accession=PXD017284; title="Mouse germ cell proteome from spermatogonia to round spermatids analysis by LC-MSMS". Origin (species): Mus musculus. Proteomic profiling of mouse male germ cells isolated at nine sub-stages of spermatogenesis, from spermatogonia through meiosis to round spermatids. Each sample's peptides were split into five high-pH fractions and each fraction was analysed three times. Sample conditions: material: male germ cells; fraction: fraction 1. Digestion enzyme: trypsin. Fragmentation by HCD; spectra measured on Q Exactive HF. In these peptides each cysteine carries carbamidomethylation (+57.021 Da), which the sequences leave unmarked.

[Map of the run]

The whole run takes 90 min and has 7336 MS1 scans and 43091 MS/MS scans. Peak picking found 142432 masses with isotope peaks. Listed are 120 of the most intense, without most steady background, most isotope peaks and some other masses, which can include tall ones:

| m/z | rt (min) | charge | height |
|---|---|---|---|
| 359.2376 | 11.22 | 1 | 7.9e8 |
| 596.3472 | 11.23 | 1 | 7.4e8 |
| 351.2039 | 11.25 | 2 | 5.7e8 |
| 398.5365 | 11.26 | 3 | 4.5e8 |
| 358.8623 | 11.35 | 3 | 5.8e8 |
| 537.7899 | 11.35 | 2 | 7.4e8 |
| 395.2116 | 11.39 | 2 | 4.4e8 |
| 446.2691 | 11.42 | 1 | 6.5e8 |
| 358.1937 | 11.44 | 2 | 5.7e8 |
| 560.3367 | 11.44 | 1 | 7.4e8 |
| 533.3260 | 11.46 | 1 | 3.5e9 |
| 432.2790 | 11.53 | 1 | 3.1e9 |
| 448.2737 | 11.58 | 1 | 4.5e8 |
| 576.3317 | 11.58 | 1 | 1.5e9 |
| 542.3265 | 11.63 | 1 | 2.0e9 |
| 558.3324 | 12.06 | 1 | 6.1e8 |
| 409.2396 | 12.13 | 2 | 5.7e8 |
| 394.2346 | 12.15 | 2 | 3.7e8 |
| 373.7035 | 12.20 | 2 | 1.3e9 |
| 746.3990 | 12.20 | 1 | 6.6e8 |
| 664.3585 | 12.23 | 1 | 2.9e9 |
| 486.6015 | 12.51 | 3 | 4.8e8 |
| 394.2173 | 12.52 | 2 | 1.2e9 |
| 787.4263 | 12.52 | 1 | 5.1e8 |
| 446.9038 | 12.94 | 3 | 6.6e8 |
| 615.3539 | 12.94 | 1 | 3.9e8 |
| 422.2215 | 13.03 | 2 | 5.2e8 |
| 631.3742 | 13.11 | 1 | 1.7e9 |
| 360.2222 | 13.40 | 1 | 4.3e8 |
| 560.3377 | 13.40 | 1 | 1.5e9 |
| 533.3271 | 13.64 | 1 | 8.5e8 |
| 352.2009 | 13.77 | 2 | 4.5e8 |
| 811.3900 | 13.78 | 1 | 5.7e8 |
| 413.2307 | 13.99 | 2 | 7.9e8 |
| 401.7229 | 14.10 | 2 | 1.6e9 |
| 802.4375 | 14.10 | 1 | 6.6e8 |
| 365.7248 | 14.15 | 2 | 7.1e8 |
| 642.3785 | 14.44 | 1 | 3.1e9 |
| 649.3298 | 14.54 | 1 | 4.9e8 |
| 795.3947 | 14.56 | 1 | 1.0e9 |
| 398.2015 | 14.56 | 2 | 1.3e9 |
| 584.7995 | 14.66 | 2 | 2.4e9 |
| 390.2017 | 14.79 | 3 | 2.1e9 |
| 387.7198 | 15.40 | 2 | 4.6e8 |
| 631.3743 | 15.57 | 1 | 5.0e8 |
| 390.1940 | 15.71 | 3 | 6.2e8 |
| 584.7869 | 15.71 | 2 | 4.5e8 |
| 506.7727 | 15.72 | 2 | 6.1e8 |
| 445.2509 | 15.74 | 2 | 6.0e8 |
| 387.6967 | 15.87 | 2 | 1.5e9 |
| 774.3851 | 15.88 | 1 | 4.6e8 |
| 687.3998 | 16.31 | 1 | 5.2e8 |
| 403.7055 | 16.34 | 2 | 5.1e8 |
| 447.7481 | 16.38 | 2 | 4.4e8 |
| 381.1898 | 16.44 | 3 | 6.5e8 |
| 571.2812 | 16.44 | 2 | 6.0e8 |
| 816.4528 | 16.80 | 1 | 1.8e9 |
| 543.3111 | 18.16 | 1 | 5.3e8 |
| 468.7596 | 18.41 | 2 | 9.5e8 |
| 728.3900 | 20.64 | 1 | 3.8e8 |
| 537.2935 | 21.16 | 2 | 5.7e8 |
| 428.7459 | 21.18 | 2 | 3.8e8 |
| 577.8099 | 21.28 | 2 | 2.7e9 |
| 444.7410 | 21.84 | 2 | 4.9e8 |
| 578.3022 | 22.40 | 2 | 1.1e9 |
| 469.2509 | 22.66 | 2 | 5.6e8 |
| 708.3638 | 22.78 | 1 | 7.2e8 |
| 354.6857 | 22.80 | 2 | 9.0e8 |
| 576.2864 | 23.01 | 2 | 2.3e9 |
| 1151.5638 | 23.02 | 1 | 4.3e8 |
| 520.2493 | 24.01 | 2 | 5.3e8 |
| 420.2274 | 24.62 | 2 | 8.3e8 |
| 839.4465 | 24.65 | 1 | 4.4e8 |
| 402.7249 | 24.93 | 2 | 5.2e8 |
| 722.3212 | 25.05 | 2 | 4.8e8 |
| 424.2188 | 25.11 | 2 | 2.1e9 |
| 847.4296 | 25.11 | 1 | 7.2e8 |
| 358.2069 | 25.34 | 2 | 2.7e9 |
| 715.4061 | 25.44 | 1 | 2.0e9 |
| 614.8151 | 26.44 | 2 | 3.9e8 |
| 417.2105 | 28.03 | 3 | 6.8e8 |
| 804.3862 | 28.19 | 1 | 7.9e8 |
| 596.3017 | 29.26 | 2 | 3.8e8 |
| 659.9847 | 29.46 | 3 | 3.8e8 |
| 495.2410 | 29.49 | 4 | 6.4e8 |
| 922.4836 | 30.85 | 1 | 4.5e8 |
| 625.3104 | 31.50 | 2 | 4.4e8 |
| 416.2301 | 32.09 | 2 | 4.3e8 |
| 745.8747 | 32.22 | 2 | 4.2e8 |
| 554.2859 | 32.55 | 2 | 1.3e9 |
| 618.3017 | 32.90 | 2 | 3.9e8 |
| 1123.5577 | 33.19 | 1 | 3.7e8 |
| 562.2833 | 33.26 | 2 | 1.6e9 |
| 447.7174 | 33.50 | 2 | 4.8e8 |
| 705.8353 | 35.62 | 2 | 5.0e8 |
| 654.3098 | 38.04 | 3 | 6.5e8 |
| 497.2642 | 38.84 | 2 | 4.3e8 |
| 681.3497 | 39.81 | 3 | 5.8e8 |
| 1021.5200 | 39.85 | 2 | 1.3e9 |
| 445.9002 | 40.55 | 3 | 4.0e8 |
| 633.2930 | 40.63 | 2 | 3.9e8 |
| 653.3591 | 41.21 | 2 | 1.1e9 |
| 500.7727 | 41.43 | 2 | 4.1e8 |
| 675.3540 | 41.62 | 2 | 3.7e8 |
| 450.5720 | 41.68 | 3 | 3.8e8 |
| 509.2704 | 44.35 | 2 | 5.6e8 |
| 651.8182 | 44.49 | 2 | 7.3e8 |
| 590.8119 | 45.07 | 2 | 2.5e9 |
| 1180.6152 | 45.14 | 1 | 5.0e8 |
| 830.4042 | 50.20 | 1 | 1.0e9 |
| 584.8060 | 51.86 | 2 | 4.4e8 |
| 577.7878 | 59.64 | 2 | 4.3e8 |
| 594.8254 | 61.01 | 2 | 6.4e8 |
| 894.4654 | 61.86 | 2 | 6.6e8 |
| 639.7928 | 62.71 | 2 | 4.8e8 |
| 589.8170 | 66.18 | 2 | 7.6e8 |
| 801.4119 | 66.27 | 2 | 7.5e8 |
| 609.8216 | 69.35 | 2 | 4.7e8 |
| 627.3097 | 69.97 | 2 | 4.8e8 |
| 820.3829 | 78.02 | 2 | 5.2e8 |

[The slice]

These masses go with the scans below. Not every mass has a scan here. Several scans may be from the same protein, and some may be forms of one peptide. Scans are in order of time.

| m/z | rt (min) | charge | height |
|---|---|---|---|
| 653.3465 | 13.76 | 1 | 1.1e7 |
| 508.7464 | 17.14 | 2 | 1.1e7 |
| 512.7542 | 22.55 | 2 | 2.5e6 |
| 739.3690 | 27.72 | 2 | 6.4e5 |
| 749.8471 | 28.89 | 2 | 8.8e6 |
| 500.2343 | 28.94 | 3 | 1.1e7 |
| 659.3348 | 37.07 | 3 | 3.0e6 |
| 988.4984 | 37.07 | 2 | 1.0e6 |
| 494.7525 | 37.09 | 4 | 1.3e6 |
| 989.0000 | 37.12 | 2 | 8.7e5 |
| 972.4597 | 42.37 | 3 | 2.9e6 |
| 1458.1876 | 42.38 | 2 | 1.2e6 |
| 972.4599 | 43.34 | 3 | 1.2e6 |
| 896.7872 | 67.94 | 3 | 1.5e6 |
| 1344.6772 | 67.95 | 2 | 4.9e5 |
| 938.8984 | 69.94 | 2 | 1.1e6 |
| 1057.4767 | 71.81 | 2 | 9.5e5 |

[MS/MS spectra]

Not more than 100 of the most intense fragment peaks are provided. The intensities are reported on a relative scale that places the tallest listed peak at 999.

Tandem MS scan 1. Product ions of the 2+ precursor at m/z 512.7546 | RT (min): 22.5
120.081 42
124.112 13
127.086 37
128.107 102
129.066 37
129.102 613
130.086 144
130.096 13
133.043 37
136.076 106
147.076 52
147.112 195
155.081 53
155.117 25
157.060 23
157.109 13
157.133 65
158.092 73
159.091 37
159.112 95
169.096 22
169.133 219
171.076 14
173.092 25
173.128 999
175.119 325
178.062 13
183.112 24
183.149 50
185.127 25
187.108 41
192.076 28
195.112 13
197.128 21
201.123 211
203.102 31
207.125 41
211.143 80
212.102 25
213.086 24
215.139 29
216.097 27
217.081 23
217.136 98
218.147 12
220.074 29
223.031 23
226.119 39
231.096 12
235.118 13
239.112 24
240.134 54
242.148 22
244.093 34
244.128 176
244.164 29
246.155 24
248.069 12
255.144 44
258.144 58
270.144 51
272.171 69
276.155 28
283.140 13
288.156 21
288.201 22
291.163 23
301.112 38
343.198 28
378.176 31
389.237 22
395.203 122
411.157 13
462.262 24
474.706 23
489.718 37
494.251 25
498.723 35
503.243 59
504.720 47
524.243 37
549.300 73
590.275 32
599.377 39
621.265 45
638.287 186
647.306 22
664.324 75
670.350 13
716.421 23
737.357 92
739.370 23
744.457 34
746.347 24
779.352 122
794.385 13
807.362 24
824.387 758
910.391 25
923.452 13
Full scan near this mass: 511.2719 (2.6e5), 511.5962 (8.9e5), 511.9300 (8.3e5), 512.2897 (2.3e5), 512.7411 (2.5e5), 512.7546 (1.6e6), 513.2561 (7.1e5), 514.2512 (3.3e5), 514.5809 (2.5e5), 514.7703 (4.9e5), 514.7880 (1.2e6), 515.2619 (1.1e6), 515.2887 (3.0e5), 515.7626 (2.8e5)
Peak labels:
136.076 immonium Y
157.109 y1-18
158.092 y1-17
159.112 internal VS-28
169.096 internal VS-18
173.128 a2
175.119 y1
183.112 b2-18
187.108 internal VS
201.123 b2
216.097 internal NE-28
244.093 internal NE
270.144 b3-18
288.156 b3
301.112 internal NEG
378.176 y3-17
395.203 y3
524.243 y4
621.265 y5-17
638.287 y5
737.357 y6
807.362 y7-17
824.387 y7
923.452 y8
Best match: TVSVNEGYR, near certain, 99%

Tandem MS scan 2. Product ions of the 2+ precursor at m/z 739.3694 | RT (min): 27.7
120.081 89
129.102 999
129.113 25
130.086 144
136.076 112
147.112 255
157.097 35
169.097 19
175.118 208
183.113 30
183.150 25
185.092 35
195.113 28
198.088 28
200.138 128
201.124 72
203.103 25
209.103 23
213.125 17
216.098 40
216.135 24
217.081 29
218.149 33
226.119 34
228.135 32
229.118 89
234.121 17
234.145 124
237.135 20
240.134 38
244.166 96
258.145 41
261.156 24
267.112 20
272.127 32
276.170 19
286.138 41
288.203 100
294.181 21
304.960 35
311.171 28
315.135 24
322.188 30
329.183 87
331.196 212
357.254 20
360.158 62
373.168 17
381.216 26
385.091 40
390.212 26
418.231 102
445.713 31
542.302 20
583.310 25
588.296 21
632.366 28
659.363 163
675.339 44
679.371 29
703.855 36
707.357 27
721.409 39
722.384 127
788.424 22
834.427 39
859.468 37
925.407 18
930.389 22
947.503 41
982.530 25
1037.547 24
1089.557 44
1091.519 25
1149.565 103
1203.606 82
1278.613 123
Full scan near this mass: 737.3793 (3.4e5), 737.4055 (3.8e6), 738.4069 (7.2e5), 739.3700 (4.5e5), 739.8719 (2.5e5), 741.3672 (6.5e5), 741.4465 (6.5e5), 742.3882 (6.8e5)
Peak labels:
129.102 y1-18
130.086 y1-17
147.112 y1
183.113 b2-17
200.138 b2
216.135 y2-18
234.145 y2
311.171 b3-18
329.183 b3
331.196 y3
418.231 y4
632.366 y6
703.855 y13(2+)
834.427 y8
930.389 b9-17
947.503 y9
1149.565 y11
1278.613 y12
Best match: AKESDLSDTLSPSK, near certain, 99%
Looks chimeric with: FKNTEAIGNEVTR [z=2] - y1 175.118, b2 276.170, b3 390.212, y6 675.339, y7 788.424, y8 859.468, y10 1089.557, b11 1203.606

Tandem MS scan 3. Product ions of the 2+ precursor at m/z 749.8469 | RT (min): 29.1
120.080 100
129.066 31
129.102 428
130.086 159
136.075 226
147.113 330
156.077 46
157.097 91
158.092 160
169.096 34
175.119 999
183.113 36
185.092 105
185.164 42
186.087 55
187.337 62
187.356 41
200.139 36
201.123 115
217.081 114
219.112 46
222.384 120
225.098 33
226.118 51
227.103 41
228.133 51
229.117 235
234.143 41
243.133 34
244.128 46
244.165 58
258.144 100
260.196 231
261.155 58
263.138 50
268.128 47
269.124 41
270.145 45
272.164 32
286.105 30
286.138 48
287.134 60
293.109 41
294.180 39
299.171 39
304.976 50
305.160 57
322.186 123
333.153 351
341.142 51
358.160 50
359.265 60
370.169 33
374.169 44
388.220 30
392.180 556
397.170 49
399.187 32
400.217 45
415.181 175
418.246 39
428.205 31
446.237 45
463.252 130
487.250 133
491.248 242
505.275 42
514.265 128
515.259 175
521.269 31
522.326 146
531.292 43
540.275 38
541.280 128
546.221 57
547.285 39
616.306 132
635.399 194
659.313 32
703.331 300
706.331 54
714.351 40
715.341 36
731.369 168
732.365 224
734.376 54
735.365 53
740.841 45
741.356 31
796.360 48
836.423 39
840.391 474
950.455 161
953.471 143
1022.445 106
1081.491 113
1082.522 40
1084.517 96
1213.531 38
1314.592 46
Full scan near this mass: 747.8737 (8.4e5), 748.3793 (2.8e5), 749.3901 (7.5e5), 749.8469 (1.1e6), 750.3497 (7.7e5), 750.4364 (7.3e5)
Peak labels:
157.097 a2
158.092 y1-17
175.119 y1
185.092 b2
226.118 internal PAG
258.144 a3
268.128 b3-18
270.145 internal TPA
286.138 b3
341.142 internal PAGD
397.170 b4-18
415.181 b4
515.259 y5
546.221 b5
616.306 y6
659.313 b6
703.331 y7
706.331 y13(2+)
740.841 prec-18(2+)
796.360 b7
840.391 y8
953.471 y9
1081.491 b10
1084.517 y10
1314.592 y12
Best match: SPTEMLHSTPAGDR, near certain, 99%

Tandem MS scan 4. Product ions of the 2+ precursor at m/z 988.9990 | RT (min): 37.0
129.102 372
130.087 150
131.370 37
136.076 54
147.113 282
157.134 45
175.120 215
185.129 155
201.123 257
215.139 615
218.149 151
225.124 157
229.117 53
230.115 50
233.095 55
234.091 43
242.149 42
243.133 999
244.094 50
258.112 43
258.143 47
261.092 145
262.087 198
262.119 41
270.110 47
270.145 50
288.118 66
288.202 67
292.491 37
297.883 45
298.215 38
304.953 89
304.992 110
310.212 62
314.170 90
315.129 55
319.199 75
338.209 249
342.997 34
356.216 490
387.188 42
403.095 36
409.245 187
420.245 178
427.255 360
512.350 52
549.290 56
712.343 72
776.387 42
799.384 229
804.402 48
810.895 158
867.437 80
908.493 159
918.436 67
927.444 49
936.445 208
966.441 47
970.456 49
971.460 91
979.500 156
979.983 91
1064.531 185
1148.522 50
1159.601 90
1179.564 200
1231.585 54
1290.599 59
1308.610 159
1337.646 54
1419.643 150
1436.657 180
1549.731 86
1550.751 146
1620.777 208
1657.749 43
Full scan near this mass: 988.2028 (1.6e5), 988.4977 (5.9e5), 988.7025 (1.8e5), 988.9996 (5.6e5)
Peak labels:
129.102 y1-18
130.087 y1-17
136.076 immonium Y
147.113 y1
157.134 internal IA-28
185.129 internal IA
201.123 y2-17
215.139 a2
218.149 y2
225.124 b2-18
242.149 internal LQ
243.133 b2
319.199 y3
338.209 b3-18
356.216 b3
409.245 b4-18
420.245 y4
427.255 b4
549.290 y5
712.343 y6
799.384 y7
810.895 y14(2+)
867.437 y15(2+)
918.436 y8-18
936.445 y8
979.500 prec-18(2+)
979.983 prec-17(2+)
1064.531 y9
1159.601 b10-18
1179.564 y10
1290.599 y11-18
1308.610 y11
1419.643 y12-17
1436.657 y12
1549.731 y13
1620.777 y14
Best match: ELIALQEDKHSYETTAK isolated at M+1, near certain, 99%

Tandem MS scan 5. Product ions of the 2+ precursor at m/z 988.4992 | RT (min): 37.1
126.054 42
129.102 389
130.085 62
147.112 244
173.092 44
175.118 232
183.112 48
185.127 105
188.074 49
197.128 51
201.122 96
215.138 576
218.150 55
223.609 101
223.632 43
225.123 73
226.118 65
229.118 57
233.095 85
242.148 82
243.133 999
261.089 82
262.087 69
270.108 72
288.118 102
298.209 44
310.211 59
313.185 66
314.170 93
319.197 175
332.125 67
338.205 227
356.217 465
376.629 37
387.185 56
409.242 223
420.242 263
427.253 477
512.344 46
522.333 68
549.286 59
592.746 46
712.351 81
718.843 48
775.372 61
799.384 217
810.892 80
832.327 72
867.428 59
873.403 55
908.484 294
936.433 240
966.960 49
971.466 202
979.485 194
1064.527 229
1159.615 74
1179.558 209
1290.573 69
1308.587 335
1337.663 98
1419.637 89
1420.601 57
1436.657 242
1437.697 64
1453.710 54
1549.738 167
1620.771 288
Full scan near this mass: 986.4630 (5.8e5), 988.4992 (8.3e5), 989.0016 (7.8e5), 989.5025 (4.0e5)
Peak labels:
129.102 y1-18
130.085 y1-17
147.112 y1
173.092 internal TA
185.127 internal IA
201.122 y2-17
215.138 a2
218.150 y2
225.123 b2-18
242.148 internal LQ
243.133 b2
298.209 internal LIA
313.185 internal ALQ
319.197 y3
338.205 b3-18
356.217 b3
409.242 b4-18
420.242 y4
427.253 b4
522.333 b5-18
549.286 y5
712.351 y6
718.843 y12(2+)
775.372 y13(2+)
799.384 y7
810.892 y14(2+)
867.428 y15(2+)
936.433 y8
979.485 prec-18(2+)
1064.527 y9
1159.615 b10-18
1179.558 y10
1290.573 y11-18
1308.587 y11
1419.637 y12-17
1436.657 y12
1549.738 y13
1620.771 y14
Best match: ELIALQEDKHSYETTAK, near certain, 99%

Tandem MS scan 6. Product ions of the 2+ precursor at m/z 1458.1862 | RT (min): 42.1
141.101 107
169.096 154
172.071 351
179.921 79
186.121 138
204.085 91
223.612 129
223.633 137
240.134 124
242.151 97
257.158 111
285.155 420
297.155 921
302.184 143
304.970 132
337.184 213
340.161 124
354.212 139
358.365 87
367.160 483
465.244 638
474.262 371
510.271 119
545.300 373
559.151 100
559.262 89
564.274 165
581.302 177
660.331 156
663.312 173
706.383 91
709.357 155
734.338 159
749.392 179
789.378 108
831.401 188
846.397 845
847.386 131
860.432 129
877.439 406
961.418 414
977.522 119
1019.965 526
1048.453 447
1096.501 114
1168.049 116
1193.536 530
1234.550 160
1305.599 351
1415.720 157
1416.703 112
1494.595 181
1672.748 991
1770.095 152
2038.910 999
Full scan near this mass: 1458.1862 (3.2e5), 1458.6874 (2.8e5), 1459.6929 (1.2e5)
Peak labels:
141.101 internal PA-28
169.096 internal PA
172.071 b2
186.121 y2-18
240.134 internal APA
242.151 internal LQ
257.158 a3
285.155 b3
297.155 internal QPA
337.184 internal PAPA
367.160 internal PPGD
465.244 internal PAPAQ
474.262 y6
510.271 b5
545.300 y7
564.274 b6-17
581.302 b6
660.331 y8
749.392 b8
789.378 y9
846.397 y10
860.432 b9-17
877.439 b9
961.418 y11
1019.965 y23(2+)
1048.453 y12
1168.049 y26(2+)
1234.550 y14
1305.599 y15
1672.748 y19
2038.910 y23
Best match: GNLQPAPAQPPGDPAAQASVSN[Deamidated]GEDAGGGVGK, near certain, 98%

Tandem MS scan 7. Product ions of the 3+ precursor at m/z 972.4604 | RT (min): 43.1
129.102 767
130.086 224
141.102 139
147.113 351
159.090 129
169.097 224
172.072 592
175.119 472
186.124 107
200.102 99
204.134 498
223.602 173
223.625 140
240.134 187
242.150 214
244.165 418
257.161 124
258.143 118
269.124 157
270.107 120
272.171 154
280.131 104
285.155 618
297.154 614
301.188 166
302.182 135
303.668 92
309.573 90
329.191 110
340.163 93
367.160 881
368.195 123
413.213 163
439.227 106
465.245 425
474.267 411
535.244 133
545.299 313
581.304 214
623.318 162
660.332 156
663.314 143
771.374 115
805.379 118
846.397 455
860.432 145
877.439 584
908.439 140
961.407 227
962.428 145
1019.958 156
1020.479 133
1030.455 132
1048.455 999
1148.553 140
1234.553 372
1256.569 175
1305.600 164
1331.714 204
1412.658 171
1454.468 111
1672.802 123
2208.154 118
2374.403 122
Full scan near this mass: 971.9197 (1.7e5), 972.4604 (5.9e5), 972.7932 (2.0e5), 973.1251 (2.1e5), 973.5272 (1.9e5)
Same neutral mass as scan 6, in a different charge state. The peaks in common include scan 6's y6, y7, y8, y10, y12, y14, y15 and y23(2+).
Peak labels:
129.102 y1-18
130.086 y1-17
141.102 internal PA-28
147.113 y1
169.097 internal PA
172.072 b2
186.124 y2-18
200.102 internal AQ
204.134 y2
240.134 internal APA
242.150 internal LQ
257.161 a3
258.143 internal ASV
270.107 internal PGD
285.155 b3
297.154 internal QPA
367.160 internal PPGD
368.195 internal APAQ
413.213 b4
439.227 internal PAAQA
465.245 internal PAPAQ
474.267 y6
545.299 y7
581.304 b6
660.332 y8
846.397 y10
860.432 b9-17
962.428 y22-18(2+)
1019.958 y23(2+)
1048.455 y12
1234.553 y14
1305.600 y15
Best match: GNLQPAPAQPPGDPAAQASVSN[Deamidated]GEDAGGGVGK, near certain, 99%

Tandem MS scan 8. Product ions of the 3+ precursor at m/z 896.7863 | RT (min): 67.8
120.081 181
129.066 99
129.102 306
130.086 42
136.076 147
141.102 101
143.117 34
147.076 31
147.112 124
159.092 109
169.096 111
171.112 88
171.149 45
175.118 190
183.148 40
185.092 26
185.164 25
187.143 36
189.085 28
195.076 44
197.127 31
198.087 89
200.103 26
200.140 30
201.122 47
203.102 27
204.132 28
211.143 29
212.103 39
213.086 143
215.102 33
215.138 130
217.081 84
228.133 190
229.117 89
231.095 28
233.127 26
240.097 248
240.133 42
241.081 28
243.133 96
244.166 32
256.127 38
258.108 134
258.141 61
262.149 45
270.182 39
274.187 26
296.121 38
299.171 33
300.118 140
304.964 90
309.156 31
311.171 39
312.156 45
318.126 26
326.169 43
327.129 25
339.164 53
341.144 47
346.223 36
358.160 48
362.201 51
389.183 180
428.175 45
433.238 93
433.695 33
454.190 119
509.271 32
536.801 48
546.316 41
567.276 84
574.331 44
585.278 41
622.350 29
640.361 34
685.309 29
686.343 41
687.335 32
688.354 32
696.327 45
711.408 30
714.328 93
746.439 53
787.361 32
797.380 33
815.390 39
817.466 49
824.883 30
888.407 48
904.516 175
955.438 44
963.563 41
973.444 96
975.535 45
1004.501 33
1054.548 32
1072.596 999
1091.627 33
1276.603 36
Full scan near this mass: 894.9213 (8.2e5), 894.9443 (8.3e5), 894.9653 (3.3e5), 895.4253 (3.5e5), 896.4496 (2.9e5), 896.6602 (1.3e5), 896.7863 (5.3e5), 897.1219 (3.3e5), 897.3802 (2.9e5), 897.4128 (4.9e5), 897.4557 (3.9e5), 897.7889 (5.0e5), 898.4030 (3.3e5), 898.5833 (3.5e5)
Peak labels:
129.102 y1-18
130.086 y1-17
147.112 y1
240.097 b2-18
241.081 b2-17
256.127 internal PAS
258.108 b2
258.141 y2-17
299.171 internal AVQ
300.118 internal ETS-18
318.126 internal ETS
339.164 b3-18
358.160 internal DLE
362.201 y3
433.238 y4
454.190 b4-18
536.801 y11(2+)
546.316 y5
567.276 b5-18
585.278 b5
696.327 b6-18
714.328 b6
746.439 y7
817.466 y8
904.516 y9
955.438 b9-18
973.444 b9
975.535 y10
1072.596 y11
Best match: EQVDLETSAVQSETVPASASLLASQK, near certain, 99%

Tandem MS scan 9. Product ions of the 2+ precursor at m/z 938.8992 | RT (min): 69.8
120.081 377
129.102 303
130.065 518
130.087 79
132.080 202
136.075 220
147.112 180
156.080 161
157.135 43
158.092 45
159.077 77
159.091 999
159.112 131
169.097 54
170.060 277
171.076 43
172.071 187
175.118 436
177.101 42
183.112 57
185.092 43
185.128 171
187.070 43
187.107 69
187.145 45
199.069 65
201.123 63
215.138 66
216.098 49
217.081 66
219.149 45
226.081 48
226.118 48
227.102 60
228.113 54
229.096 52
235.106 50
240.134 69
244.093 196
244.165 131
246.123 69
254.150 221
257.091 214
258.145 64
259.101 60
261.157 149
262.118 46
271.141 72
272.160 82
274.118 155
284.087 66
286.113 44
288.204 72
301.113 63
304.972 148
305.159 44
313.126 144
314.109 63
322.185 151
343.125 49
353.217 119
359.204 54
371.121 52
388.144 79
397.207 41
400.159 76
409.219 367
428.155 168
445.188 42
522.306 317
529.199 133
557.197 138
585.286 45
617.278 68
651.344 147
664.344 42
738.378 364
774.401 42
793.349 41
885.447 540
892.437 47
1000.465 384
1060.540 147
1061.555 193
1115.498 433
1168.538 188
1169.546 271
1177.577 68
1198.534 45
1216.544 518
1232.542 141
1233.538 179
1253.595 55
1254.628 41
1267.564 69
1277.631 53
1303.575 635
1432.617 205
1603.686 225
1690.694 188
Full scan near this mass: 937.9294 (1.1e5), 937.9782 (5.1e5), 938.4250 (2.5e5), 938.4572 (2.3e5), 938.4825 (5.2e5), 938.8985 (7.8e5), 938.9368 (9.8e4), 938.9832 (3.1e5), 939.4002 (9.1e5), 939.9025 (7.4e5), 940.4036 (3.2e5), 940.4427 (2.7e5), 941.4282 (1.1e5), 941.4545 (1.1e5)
Peak labels:
120.081 immonium F
158.092 y1-17
159.091 immonium W
172.071 internal GN
175.118 y1
183.112 internal LS-18
199.069 internal ES-18
201.123 internal LS
216.098 internal NE-28
217.081 internal ES
226.081 internal NE-18
235.106 internal FS
244.093 internal NE
246.123 a2
259.101 internal SGN
274.118 b2
301.113 internal GNE
305.159 y2-17
313.126 b3-18
322.185 y2
388.144 internal SGNE
409.219 y3
428.155 b4-17
445.188 b4
522.306 y4
557.197 b5-17
651.344 y5
738.378 y6
793.349 y14-18(2+)
885.447 y7
1000.465 y8
1115.498 y9
1198.534 y10-18
1216.544 y10
1303.575 y11
1432.617 y12
1603.686 y14
Best match: WSGNESTDDFSELSFR, near certain, 99%

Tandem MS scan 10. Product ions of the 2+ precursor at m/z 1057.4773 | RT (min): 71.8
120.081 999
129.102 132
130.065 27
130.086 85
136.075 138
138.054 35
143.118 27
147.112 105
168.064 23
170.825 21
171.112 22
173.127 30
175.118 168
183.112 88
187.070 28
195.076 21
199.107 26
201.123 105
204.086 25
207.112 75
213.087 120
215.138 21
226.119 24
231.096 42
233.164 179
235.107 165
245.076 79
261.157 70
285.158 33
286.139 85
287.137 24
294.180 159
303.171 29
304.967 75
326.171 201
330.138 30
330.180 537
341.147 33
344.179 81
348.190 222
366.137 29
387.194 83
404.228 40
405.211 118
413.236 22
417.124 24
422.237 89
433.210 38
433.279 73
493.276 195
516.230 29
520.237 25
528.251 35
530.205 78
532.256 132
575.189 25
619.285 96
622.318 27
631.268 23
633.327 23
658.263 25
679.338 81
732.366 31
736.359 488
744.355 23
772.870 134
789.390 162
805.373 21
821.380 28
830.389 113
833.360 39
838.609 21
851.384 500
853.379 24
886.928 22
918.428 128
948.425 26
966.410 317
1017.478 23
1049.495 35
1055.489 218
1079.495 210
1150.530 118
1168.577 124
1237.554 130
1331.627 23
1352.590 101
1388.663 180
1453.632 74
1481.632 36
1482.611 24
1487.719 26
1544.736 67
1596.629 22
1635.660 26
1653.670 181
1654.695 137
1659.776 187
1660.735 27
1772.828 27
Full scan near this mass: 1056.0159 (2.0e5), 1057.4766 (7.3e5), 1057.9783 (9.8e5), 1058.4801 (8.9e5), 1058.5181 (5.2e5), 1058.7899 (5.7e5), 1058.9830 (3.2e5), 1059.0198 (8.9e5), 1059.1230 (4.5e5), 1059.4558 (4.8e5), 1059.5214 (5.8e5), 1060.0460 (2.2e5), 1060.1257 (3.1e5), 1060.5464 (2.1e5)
Peak labels:
120.081 immonium F
129.102 y1-18
130.086 y1-17
143.118 internal LG-28
147.112 y1
171.112 internal LG
173.127 a2
183.112 b2-18
187.070 internal GE
201.123 b2
207.112 internal SF-28
233.164 internal FL-28
235.107 internal SF
245.076 internal DE
261.157 internal FL
286.139 internal LGD
294.180 y2
330.180 b3-18
348.190 b3
404.228 y3-18
405.211 y3-17
417.124 internal GDED
422.237 y3
433.210 internal FLGD
493.276 y4
619.285 y12(2+)
622.318 y5
633.327 b6
679.338 y6
736.359 y7
744.355 b7-18
851.384 y8
966.410 y9
1079.495 y10
1150.530 y11
1237.554 y12
1352.590 y13
1481.632 y14
1635.660 y16-18
1653.670 y16
Best match: ISFLGDEDSALDN[Deamidated]GGEAQFK, near certain, 99%

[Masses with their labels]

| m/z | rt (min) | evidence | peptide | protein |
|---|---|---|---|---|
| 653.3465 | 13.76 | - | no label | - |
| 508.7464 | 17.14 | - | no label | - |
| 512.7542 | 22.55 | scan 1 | TVSVNEGYR | Mtmr12 |
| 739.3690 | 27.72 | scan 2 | AKESDLSDTLSPSK | Slmap |
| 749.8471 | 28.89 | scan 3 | SPTEMLHSTPAGDR | Tmem41b |
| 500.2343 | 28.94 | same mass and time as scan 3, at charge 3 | SPTEMLHSTPAGDR | Tmem41b |
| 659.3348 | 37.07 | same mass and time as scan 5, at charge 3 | ELIALQEDKHSYETTAK | Slmap |
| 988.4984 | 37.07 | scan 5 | ELIALQEDKHSYETTAK | Slmap |
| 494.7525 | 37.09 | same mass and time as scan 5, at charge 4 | ELIALQEDKHSYETTAK | Slmap |
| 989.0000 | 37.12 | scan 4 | ELIALQEDKHSYETTAK isolated at M+1 | Slmap |
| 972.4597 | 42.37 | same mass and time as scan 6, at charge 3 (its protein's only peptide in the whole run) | GNLQPAPAQPPGDPAAQASVSN[Deamidated]GEDAGGGVGK | Ubfd1 (rests on one peptide) |
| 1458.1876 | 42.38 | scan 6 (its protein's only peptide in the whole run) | GNLQPAPAQPPGDPAAQASVSN[Deamidated]GEDAGGGVGK | Ubfd1 (rests on one peptide) |
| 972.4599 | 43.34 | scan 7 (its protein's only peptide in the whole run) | GNLQPAPAQPPGDPAAQASVSN[Deamidated]GEDAGGGVGK | Ubfd1 (rests on one peptide) |
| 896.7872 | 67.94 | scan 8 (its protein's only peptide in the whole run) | EQVDLETSAVQSETVPASASLLASQK | Papola (rests on one peptide) |
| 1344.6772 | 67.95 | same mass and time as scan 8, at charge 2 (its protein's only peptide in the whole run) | EQVDLETSAVQSETVPASASLLASQK | Papola (rests on one peptide) |
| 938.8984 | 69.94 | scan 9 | WSGNESTDDFSELSFR | Lrch4 |
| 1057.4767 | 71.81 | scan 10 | ISFLGDEDSALDN[Deamidated]GGEAQFK | Mtmr12 |

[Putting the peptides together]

- Scans 1 and 10: 2 peptides of Myotubularin-related protein 12 (Mtmr12, Q80TA6). These scans cover residues 82-101 and 226-234 of its 747 residues.
- Scans 2, 4 and 5: 2 peptides of Sarcolemmal membrane-associated protein (Slmap, Q3URD3). These scans cover residues 239-255 and 459-472 of its 845 residues.